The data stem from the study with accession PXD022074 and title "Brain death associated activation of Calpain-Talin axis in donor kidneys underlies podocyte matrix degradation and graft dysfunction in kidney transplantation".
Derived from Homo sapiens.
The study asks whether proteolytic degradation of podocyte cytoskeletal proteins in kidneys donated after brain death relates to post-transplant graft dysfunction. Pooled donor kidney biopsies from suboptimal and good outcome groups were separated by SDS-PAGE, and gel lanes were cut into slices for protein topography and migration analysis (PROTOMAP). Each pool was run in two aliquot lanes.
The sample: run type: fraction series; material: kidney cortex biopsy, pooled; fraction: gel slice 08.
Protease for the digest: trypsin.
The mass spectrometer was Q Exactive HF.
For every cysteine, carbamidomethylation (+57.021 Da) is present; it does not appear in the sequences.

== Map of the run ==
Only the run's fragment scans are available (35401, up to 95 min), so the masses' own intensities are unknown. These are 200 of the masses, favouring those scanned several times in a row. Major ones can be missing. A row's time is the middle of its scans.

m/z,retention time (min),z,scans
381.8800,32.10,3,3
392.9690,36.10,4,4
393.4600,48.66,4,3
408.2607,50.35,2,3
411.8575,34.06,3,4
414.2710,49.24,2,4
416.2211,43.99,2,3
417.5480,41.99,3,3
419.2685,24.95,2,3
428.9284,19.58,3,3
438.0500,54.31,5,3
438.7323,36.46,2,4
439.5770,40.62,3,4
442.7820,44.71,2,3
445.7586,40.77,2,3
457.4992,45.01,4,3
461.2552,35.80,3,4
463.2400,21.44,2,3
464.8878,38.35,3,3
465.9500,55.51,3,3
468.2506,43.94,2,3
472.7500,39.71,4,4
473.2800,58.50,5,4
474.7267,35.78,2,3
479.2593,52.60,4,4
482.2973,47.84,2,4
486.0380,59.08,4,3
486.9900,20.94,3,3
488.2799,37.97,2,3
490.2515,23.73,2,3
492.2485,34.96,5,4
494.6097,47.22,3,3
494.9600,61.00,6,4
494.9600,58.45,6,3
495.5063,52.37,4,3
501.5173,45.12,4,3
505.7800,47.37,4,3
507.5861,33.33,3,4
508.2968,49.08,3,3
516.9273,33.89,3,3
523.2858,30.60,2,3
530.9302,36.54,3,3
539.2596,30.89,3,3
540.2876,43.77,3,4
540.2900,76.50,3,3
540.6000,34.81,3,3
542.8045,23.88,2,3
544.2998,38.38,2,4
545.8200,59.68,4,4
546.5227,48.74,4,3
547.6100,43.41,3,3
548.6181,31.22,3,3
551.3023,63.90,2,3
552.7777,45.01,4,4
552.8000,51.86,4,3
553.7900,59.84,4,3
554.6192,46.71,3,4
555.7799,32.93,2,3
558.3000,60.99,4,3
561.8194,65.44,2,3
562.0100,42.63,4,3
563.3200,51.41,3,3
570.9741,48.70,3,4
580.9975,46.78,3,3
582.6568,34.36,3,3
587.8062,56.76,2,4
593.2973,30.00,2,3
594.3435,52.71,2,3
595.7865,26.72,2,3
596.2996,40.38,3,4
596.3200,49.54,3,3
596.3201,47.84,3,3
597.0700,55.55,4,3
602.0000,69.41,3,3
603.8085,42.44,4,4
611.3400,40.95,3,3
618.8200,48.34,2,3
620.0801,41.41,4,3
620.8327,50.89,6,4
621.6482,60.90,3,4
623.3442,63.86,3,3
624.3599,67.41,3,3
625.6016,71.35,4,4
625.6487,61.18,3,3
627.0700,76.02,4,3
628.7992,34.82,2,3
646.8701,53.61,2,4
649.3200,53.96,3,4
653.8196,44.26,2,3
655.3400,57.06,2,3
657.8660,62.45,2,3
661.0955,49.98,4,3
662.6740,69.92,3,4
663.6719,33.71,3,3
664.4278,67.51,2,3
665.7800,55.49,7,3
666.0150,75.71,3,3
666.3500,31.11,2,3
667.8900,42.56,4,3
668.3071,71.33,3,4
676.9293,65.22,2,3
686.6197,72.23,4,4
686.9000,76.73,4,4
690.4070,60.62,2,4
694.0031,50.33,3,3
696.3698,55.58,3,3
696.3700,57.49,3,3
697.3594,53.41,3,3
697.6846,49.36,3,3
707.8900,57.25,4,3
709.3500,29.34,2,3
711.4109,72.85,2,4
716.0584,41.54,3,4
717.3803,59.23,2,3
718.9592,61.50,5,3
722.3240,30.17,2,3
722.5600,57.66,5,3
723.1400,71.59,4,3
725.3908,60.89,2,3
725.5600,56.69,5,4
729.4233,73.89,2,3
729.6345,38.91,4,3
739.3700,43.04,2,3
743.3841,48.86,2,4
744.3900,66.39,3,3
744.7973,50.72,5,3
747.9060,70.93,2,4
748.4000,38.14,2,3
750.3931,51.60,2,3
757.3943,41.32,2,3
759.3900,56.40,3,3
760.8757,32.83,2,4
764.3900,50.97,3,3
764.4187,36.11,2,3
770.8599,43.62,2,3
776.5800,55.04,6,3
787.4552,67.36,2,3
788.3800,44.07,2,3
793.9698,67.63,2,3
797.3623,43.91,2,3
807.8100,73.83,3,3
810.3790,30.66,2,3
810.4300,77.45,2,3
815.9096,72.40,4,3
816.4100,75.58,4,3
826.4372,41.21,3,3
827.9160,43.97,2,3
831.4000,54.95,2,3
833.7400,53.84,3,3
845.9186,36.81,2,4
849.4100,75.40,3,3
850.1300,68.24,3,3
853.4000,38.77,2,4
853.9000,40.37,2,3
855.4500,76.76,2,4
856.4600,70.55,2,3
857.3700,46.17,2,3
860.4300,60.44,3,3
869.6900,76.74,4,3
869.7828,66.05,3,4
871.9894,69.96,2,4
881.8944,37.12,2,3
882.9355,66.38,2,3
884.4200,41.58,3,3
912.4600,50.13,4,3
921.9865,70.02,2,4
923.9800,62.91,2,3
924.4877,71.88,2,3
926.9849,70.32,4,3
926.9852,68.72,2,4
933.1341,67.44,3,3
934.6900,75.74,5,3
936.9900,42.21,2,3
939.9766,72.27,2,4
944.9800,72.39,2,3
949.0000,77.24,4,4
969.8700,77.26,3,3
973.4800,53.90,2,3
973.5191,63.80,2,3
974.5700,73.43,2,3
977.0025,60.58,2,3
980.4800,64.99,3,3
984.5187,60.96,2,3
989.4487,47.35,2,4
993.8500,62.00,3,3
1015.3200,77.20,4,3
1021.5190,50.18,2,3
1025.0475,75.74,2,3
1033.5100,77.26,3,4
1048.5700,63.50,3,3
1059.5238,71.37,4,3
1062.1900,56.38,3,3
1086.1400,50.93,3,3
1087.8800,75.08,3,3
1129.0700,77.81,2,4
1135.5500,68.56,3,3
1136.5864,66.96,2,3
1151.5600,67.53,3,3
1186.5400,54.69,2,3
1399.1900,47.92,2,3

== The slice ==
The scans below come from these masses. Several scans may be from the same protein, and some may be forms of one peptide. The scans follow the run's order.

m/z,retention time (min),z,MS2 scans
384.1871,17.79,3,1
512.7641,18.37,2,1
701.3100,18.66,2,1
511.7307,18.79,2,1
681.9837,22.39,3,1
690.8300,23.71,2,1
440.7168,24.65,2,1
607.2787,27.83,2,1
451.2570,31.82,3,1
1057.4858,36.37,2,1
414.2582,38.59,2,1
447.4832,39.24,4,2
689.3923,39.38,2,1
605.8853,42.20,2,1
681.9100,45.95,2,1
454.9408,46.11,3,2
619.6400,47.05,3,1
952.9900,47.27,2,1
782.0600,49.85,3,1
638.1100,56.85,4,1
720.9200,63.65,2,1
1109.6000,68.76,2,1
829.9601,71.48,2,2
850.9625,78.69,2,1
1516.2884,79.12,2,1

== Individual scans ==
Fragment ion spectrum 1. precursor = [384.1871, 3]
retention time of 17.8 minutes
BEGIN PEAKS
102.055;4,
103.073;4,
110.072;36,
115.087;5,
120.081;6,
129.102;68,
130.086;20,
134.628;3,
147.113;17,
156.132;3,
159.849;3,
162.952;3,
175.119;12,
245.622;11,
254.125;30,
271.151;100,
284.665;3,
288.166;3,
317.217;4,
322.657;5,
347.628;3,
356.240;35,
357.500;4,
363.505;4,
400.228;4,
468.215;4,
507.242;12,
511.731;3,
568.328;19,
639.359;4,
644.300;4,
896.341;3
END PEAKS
Marked peaks: y1+ 147.113, y5+ 507.242, y5++ 254.125, y6+ 644.300, y9++ 468.215, y10++ 511.731, y1-H2O+ 129.102, y1-NH3+ 130.086, b5-NH3++ 245.622, immonium E 102.055, immonium H 110.072, immonium F 120.081
Best match: KSGSFHSSGEK
How sure: 99%

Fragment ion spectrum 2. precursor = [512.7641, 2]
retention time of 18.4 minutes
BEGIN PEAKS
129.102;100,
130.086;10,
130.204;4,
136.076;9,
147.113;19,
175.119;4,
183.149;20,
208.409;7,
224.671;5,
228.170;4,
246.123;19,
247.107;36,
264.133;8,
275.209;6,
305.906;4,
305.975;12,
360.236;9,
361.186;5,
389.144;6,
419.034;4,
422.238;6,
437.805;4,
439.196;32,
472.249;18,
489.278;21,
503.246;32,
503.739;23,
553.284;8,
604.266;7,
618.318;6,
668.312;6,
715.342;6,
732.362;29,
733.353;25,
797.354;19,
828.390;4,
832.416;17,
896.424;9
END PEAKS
Marked peaks: y1+ 147.113, y2+ 275.209, y3+ 422.238, y4+ 553.284, y5+ 668.312, y6+ 797.354, y7+ 896.424, b2+ 228.170, y1-H2O+ 129.102, y1-NH3+ 130.086, y6-CH4SO+ 733.353
Best match: KVEDMM(+15.99)KK
How sure: 75%
Other contenders: KVEDM(+15.99)MKK (20%)
Localization is not certain.

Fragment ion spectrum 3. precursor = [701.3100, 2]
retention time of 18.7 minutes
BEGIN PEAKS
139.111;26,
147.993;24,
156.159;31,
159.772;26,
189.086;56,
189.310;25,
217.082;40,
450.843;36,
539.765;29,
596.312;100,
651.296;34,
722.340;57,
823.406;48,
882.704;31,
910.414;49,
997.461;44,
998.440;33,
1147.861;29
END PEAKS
Marked peaks: y6+ 651.296, y7+ 722.340, y8+ 823.406, y9+ 910.414, y10+ 997.461, b2+ 217.082, a2+ 189.086
Best match: TDSTSSTASSTSNR
How sure: 90%

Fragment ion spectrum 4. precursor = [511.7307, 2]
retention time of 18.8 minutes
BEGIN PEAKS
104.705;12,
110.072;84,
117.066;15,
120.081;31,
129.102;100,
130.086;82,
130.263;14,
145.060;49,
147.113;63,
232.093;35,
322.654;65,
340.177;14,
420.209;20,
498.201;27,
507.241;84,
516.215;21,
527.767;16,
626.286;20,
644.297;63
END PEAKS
Relative to scan 1, the neutral mass is about 128.09 Da lighter. The peaks in common include scan 1's y1+, y5+ and y6+.
Marked peaks: y1+ 147.113, y4+ 420.209, y5+ 507.241, y6+ 644.297, y6++ 322.654, b2+ 145.060, b3+ 232.093, b5+ 516.215, y1-H2O+ 129.102, y1-NH3+ 130.086, y6-H2O+ 626.286, a2+ 117.066, immonium H 110.072, immonium F 120.081
Best match: SGSFHSSGEK
How sure: 99%

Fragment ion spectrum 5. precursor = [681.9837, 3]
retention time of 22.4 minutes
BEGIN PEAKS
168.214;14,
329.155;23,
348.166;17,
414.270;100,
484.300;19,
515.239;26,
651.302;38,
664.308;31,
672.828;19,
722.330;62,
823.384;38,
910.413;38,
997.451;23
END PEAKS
Against scan 3, the neutral mass is about 642.32 Da heavier. The peaks in common include scan 3's y6+, y7+, y9+ and y10+.
Marked peaks: y6+ 651.302, y7+ 722.330, y8+ 823.384, y9+ 910.413, y10+ 997.451, b3+ 329.155, b4+ 515.239
Best match: RGDWKTDSTSSTASSTSNR
How sure: 90%

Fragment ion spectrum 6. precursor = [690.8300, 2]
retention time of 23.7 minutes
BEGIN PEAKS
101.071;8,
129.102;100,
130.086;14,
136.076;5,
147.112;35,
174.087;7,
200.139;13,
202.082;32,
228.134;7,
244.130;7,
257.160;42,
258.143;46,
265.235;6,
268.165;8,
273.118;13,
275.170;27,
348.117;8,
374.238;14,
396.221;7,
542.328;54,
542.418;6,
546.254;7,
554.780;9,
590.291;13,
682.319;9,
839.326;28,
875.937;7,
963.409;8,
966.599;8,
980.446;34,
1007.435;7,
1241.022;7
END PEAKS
Marked peaks: y1+ 147.112, y2+ 275.170, y3+ 374.238, y5+ 542.328, y8+ 980.446, y9++ 554.780, y10++ 590.291, b2+ 202.082, b3+ 273.118, b7+ 839.326, y1-H2O+ 129.102, y1-NH3+ 130.086, y2-H2O+ 257.160, y2-NH3+ 258.143, y8-NH3+ 963.409, y9-NH3++ 546.254, a2+ 174.087, p-NH3++ 682.319, int AK 200.139, int VQ 228.134, int KD 244.130, int PAV 268.165, int PAVQ 396.221, immonium Q 101.071, immonium Y 136.076
Best match: NSAKDCYPAVQK
How sure: 99%

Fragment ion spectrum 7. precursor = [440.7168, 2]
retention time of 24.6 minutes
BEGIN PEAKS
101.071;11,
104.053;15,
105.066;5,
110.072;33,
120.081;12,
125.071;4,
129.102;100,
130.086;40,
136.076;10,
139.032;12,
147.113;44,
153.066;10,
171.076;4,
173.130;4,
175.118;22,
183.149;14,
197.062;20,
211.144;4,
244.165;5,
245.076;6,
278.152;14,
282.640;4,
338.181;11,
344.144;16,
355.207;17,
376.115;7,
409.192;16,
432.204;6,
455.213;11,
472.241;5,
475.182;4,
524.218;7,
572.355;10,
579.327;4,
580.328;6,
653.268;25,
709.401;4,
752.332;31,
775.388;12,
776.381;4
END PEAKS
Marked peaks: y1+ 147.113, y2+ 278.152, y3+ 409.192, y4+ 524.218, y5+ 653.268, y6+ 752.332, b4+ 472.241, y1-H2O+ 129.102, y1-NH3+ 130.086, b2-NH3+ 211.144, b4-NH3+ 455.213, p-NH3++ 432.204, int VED 344.144, int EDM 376.115, int VEDM 475.182, immonium M 104.053
Best match: KVEDMMK
How sure: 99%

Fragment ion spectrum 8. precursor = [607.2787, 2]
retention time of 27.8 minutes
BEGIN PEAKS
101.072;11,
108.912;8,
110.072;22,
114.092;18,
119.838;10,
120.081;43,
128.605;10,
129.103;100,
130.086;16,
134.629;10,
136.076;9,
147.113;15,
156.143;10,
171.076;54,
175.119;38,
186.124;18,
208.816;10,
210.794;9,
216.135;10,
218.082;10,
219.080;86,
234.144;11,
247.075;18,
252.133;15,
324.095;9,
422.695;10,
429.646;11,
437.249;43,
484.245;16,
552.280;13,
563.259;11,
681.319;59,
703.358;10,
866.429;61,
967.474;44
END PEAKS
Marked peaks: y1+ 175.119, y3+ 437.249, y4+ 552.280, y5+ 681.319, y7+ 866.429, y8+ 967.474, y8++ 484.245, b2+ 247.075, a2+ 219.080, int GK 186.124, immonium Y 136.076
Best match: DMTGKEDVYR
How sure: 99%

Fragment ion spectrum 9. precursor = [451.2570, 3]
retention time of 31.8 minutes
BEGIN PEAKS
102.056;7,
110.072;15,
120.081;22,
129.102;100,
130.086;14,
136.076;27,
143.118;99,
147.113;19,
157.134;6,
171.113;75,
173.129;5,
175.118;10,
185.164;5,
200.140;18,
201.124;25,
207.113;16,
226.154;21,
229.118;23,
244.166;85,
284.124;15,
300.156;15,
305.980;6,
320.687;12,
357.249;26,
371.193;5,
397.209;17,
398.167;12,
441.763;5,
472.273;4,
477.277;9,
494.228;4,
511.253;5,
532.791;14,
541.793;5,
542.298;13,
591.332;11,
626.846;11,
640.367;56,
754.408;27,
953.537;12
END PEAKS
Marked peaks: y1+ 147.113, y2+ 244.166, y3+ 357.249, y4+ 472.273, y6+ 640.367, y6++ 320.687, y7+ 754.408, y8++ 441.763, y9+ 953.537, y9++ 477.277, y10++ 541.793, y11++ 591.332, y12++ 626.846, b2+ 171.113, y1-H2O+ 129.102, y1-NH3+ 130.086, y2-H2O+ 226.154, y10-H2O++ 532.791, a2+ 143.118, int AK 200.140, int VE-CO 201.124, int VE 229.118, int PAD 284.124, int AVE 300.156, int AVEA 371.193, int PADL 397.209, int NPAD 398.167, immonium E 102.056
Best match: VAVEAKNPADLPK
How sure: 99%

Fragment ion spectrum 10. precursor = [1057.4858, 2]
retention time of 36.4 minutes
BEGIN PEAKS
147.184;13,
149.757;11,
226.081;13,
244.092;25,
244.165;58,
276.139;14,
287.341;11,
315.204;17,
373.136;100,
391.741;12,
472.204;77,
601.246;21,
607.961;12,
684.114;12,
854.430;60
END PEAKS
Marked peaks: y2+ 244.165, y3+ 315.204, y8+ 854.430, b2+ 244.092, b3+ 373.136, b4+ 472.204, b5+ 601.246, b2-H2O+ 226.081
Best match: (+42.01)-SNEVETSATNGQPDQQAAPK
How sure: 90%

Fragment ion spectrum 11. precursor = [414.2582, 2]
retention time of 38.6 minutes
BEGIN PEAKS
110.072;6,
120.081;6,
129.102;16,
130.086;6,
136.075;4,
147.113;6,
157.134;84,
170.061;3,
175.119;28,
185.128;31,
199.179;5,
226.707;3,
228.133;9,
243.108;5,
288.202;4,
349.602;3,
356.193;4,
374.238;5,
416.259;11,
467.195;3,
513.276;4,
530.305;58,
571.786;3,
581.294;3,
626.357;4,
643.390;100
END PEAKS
Marked peaks: y1+ 175.119, y2+ 288.202, y3+ 416.259, y4+ 530.305, y5+ 643.390, b2+ 185.128, y4-NH3+ 513.276, y5-NH3+ 626.357, a2+ 157.134, int LN 228.133, int NQ 243.108, int LNQ 356.193
Best match: ALLNQLR
How sure: 99%

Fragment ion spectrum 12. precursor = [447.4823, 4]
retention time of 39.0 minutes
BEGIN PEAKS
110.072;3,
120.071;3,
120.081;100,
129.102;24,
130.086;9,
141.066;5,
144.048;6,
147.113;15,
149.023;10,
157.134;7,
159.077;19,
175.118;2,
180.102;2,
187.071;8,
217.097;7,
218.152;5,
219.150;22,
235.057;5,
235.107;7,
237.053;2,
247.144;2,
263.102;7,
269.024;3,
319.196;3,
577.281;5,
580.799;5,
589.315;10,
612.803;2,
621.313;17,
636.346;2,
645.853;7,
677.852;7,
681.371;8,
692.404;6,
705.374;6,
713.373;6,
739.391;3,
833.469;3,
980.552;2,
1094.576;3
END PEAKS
Marked peaks: y1+ 147.113, y2+ 218.152, y3+ 319.196, y5+ 577.281, y6+ 705.374, y7+ 833.469, y8+ 980.552, y9+ 1094.576, y10++ 621.313, y11++ 677.852, y12++ 713.373, b2+ 247.144, y1-H2O+ 129.102, y1-NH3+ 130.086, y10-CH4SO++ 589.315, y10-NH3++ 612.803, y11-CH4SO++ 645.853, y12-CH4SO++ 681.371, a2+ 219.150, int DA-CO 159.077, int DA 187.071, int FD-CO 235.107, int FD 263.102, immonium F 120.081
Best match: VFDAIM(+15.99)NFKKEETAK
How sure: 99%

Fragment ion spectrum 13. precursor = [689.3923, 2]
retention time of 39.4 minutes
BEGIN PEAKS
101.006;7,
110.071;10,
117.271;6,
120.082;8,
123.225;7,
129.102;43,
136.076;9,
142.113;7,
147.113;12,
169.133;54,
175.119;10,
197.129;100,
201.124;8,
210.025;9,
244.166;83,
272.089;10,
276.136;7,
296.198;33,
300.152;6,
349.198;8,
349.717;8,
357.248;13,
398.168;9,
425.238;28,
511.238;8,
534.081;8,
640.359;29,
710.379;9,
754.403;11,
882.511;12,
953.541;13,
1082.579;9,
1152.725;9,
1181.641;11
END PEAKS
Compared with scan 9, the neutral mass is about 26.02 Da heavier. Recurring here: scan 9's y1+, y2+, y3+, y6+, y7+ and y9+. Shifted by that mass: that scan's b2+ to 197.129.
Marked peaks: y1+ 147.113, y2+ 244.166, y3+ 357.248, y6+ 640.359, y7+ 754.403, y8+ 882.511, y9+ 953.541, y10+ 1082.579, y11+ 1181.641, b2+ 197.129, b3+ 296.198, b4+ 425.238, y1-H2O+ 129.102, a2+ 169.133, int NPAD 398.168
Best match: (+26.02)-VAVEAKNPADLPK
How sure: 90%

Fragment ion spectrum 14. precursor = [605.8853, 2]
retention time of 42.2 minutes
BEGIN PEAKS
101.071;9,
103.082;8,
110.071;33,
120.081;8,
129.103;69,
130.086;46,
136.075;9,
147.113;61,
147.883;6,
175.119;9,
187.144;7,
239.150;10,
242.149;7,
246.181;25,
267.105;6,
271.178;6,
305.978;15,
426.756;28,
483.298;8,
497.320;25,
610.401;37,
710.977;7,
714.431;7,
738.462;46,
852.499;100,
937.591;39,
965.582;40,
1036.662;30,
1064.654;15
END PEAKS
Marked peaks: y1+ 147.113, y2+ 246.181, b5+ 497.320, b6+ 610.401, b7+ 738.462, b8+ 852.499, b8++ 426.756, b9+ 965.582, b9++ 483.298, b10+ 1064.654, y1-H2O+ 129.103, y1-NH3+ 130.086, b2-NH3+ 239.150, a9+ 937.591, a10+ 1036.662, int LQ 242.149, immonium Q 101.071
Best match: VRVAALQNLVK
How sure: 99%

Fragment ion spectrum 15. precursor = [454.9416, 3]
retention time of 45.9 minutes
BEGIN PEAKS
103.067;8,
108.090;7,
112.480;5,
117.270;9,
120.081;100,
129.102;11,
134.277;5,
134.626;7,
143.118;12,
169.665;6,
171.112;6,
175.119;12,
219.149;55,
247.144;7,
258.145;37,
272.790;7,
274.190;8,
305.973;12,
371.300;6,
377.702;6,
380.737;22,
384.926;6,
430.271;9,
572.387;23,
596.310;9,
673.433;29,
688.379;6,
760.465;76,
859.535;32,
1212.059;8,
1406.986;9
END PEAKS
Marked peaks: y1+ 175.119, y2+ 274.190, y5+ 572.387, y6+ 673.433, y7+ 760.465, y7++ 380.737, y8+ 859.535, y8++ 430.271, b2+ 247.144, a2+ 219.149, int GL-CO 143.118, int GL 171.112, int SGL 258.145, immonium F 120.081
Best match: VFSGLVSTGLKVR
How sure: 99%

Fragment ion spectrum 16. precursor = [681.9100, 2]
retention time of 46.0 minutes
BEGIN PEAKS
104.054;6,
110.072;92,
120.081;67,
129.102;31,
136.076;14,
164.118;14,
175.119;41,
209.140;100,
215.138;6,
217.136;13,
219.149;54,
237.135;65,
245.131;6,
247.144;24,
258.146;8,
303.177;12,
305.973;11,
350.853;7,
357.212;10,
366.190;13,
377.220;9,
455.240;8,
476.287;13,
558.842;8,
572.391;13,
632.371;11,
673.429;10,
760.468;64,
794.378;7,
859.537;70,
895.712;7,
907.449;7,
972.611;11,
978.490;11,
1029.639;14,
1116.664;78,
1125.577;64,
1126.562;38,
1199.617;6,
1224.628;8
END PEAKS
Same neutral mass as scan 15, in a different charge state and at about the same time. Shared peaks include that scan's b2+, y1+, y5+, y6+, y7+ and y8+.
Marked peaks: y1+ 175.119, y5+ 572.391, y6+ 673.429, y7+ 760.468, y8+ 859.537, y9+ 972.611, y10+ 1029.639, y11+ 1116.664, y11++ 558.842, y12++ 632.371, b2+ 247.144, a2+ 219.149, int SGL 258.146, int SGLV 357.212, immonium F 120.081
Best match: VFSGLVSTGLKVR
How sure: 99%

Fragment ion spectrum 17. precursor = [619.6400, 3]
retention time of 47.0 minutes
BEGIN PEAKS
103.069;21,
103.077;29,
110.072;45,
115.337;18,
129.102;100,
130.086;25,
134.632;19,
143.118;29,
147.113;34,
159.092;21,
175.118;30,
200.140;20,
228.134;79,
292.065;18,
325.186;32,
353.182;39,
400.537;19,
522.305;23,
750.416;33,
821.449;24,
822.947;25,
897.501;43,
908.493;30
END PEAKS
Marked peaks: nothing assigned
Best match: unknown

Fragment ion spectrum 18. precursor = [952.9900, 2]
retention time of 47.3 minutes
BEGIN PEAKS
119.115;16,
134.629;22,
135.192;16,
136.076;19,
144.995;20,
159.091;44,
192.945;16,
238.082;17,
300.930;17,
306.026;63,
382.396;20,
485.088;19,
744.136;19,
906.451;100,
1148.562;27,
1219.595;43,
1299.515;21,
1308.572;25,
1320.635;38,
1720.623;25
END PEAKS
Marked peaks: y9+ 906.451, y11+ 1148.562, y12+ 1219.595, y13+ 1320.635, immonium W 159.091
Best match: LAWTLTANQPSSQATTSK
How sure: 60%

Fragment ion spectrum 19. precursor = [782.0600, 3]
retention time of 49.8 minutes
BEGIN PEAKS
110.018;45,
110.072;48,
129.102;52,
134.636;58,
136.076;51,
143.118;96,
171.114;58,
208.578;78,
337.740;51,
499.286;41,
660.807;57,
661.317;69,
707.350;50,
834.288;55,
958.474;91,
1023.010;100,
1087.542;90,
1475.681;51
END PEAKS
Marked peaks: y6+ 707.350, y17++ 958.474, y18++ 1023.010, y19++ 1087.542, b2+ 171.114, a2+ 143.118
Best match: GLEEENAQLRGALQQGEAFQR
How sure: 60%

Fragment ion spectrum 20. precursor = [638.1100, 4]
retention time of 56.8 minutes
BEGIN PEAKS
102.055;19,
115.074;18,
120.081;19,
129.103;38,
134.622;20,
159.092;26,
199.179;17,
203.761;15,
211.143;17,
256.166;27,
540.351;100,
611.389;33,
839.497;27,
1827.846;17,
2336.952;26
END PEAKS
Marked peaks: y5+ 540.351, y6+ 611.389, y8+ 839.497, b3+ 256.166, y1-H2O+ 129.103, immonium E 102.055, immonium F 120.081, immonium W 159.092
Best match: AAILWKPGAPFSIEEVEVAPPKAK isolated at M+1
How sure: 60%

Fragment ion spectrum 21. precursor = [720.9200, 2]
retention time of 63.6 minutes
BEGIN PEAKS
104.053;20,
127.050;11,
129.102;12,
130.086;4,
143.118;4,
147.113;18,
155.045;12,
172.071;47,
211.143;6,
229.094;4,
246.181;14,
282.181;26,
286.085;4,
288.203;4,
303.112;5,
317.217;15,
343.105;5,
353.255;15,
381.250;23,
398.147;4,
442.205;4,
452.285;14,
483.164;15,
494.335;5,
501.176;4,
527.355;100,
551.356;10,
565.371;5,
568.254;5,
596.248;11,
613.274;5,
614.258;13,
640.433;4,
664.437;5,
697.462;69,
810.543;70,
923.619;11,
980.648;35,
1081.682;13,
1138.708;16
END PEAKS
Marked peaks: y1+ 147.113, y2+ 246.181, y3+ 317.217, y5+ 527.355, y6+ 640.433, y7+ 697.462, y8+ 810.543, y9+ 923.619, y10+ 980.648, y12+ 1138.708, b2+ 172.071, b3+ 303.112, y1-H2O+ 129.102, y1-NH3+ 130.086, b2-NH3+ 155.045, b3-NH3+ 286.085, b4-NH3+ 343.105, b6-NH3+ 501.176, b7-H2O+ 613.274, b7-NH3+ 614.258, int LP 211.143, int PLA 282.181, int LGLP 381.250, immonium M 104.053
Best match: GNMGTGILGLPLAVK
How sure: 90%

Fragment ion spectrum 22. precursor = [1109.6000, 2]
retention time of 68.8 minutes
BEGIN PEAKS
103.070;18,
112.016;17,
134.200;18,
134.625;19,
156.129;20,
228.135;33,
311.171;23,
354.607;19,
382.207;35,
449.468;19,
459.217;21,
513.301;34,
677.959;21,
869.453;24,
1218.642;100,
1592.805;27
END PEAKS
Marked peaks: y12+ 1218.642, y15+ 1592.805, b2+ 228.135, b5+ 513.301, b3-H2O+ 311.171, b4-H2O+ 382.207
Best match: NLTALLLTCPGALQAYSVANK
How sure: 60%

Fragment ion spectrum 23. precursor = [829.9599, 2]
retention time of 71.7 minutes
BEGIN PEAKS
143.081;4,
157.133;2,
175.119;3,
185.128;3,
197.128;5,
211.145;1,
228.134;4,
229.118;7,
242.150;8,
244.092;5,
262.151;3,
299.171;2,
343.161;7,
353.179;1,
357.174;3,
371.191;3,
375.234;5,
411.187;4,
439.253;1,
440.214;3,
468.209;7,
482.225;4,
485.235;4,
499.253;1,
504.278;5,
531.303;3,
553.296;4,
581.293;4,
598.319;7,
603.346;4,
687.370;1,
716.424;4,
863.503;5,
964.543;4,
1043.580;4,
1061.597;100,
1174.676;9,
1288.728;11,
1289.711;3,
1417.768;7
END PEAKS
Marked peaks: y1+ 175.119, y2+ 262.151, y3+ 375.234, y4+ 504.278, y5+ 603.346, y6+ 716.424, y7+ 863.503, y8+ 964.543, y9+ 1061.597, y9++ 531.303, y10+ 1174.676, y11+ 1288.728, y12+ 1417.768, b2+ 143.081, b3+ 242.150, b4+ 371.191, b5+ 485.235, b6+ 598.319, y9-H2O+ 1043.580, b4-H2O+ 353.179, b5-NH3+ 468.209, b6-NH3+ 581.293, int LP 211.145, int NL 228.134, int VE 229.118, int EN 244.092, int VEN 343.161, int ENL 357.174, int PTFLVE 687.370
Best match: AAVENLPTFLVELSR
How sure: 99%

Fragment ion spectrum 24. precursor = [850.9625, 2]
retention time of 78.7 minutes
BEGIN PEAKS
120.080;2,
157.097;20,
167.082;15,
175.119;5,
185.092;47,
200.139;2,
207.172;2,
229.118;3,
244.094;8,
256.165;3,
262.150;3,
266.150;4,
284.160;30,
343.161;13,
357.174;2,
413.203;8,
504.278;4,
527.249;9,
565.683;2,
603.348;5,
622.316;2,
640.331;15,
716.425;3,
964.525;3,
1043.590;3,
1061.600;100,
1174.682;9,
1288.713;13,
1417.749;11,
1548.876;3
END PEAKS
Relative to scan 23, the neutral mass is about 42.01 Da heavier. Shared peaks include that scan's y1+, y2+, y4+, y5+, y6+, y9+, y10+ and y11+. Moved by the same mass: scan 23's b2+ to 185.092, b3+ to 284.160, b4+ to 413.203, b5+ to 527.249, b6+ to 640.331.
Marked peaks: y1+ 175.119, y2+ 262.150, y4+ 504.278, y5+ 603.348, y6+ 716.425, y9+ 1061.600, y10+ 1174.682, y11+ 1288.713, b2+ 185.092, b3+ 284.160, b4+ 413.203, b5+ 527.249, b6+ 640.331, y9-H2O+ 1043.590, b2-H2O+ 167.082, b3-H2O+ 266.150, b6-H2O+ 622.316, a2+ 157.097, a3+ 256.165, int VE 229.118, int EN 244.094, int VEN 343.161, immonium F 120.080
Best match: (+42.01)-AAVENLPTFLVELSR
How sure: 85%

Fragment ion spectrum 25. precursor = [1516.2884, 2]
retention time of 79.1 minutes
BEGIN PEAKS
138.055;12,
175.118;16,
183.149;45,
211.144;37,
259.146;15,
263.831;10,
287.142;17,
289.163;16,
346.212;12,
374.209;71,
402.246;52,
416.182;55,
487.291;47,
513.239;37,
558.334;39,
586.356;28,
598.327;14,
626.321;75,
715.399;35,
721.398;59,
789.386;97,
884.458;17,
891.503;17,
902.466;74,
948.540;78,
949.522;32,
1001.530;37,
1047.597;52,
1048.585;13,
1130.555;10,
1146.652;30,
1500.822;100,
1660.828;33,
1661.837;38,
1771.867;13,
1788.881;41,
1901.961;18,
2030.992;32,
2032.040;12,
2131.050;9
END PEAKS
Marked peaks: y1+ 175.118, y2+ 289.163, y3+ 402.246, y5+ 558.334, y6+ 721.398, y8+ 891.503, y9+ 948.540, y10+ 1047.597, y11+ 1146.652, y14+ 1500.822, y15+ 1660.828, y16+ 1788.881, y17+ 1901.961, y18+ 2030.992, b2+ 287.142, b3+ 416.182, b4+ 513.239, b5+ 626.321, b6+ 789.386, b7+ 902.466, b8+ 1001.530, y16-NH3+ 1771.867, b7-H2O+ 884.458, a2+ 259.146, a5+ 598.327, int PI-CO 183.149, int PI 211.144, int PIY 374.209, int PIYL 487.291, int PIYLV 586.356, int PIYLVE 715.399, y15+ 13C 1661.837
Best match: (+26.02)-LM(+15.99)EPIYLVEIQCPEQVVGGIYGVLNR
How sure: 90%

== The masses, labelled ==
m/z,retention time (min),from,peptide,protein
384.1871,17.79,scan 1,KSGSFHSSGEK,PBXIP1
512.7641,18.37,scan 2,KVEDMM(+15.99)KK (site uncertain),EEF2
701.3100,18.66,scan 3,TDSTSSTASSTSNR,PIK3AP1
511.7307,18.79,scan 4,SGSFHSSGEK,PBXIP1
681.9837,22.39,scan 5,RGDWKTDSTSSTASSTSNR,PIK3AP1
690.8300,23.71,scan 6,NSAKDCYPAVQK,KPNB1
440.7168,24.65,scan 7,KVEDMMK,EEF2
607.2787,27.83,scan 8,DMTGKEDVYR,COPG2
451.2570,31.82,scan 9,VAVEAKNPADLPK,EEF2
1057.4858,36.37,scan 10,(+42.01)-SNEVETSATNGQPDQQAAPK,DAB2
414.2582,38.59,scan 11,ALLNQLR,TUBGCP3
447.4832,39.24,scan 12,VFDAIM(+15.99)NFKKEETAK,EEF2
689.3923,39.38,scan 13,(+26.02)-VAVEAKNPADLPK,EEF2
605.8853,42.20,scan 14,VRVAALQNLVK,KPNB1
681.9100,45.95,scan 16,VFSGLVSTGLKVR,EEF2
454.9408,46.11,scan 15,VFSGLVSTGLKVR,EEF2
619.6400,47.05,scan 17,unknown,-
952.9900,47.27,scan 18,LAWTLTANQPSSQATTSK (uncertain),"TUBGCP3, if the peptide is right"
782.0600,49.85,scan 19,GLEEENAQLRGALQQGEAFQR (uncertain),"PBXIP1, if the peptide is right"
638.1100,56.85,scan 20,AAILWKPGAPFSIEEVEVAPPKAK isolated at M+1 (uncertain),"ADH6, if the peptide is right"
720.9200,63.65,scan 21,GNMGTGILGLPLAVK,SLC36A2
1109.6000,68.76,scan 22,NLTALLLTCPGALQAYSVANK (uncertain),"PIK3AP1, if the peptide is right"
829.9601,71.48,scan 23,AAVENLPTFLVELSR,KPNB1
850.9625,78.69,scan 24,(+42.01)-AAVENLPTFLVELSR,KPNB1
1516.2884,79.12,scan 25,(+26.02)-LM(+15.99)EPIYLVEIQCPEQVVGGIYGVLNR,EEF2

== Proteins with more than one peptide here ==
- Scans 1 and 4: 2 peptides of Pre-B-cell leukemia transcription factor-interacting protein 1 (PBXIP1, Q96AQ6). These scans cover residues 544-554 of its 731 residues. Scan 19 may belong here too.
- Scans 2, 7, 9, 12, 13, 15, 16 and 25: 6 peptides of Elongation factor 2 (EEF2, P13639). These scans cover residues 252-259, 300-314, 416-428, 507-519 and 740-765 of its 858 residues.
- Scans 3 and 5: 2 peptides of Phosphoinositide 3-kinase adapter protein 1 (PIK3AP1, Q6ZUJ8). These scans cover residues 711-729 of its 805 residues. Scan 22 may belong here too.
- Scans 6, 14, 23 and 24: 3 peptides of Importin subunit beta-1 (KPNB1, Q14974). These scans cover residues 28-42, 233-243 and 538-549 of its 876 residues.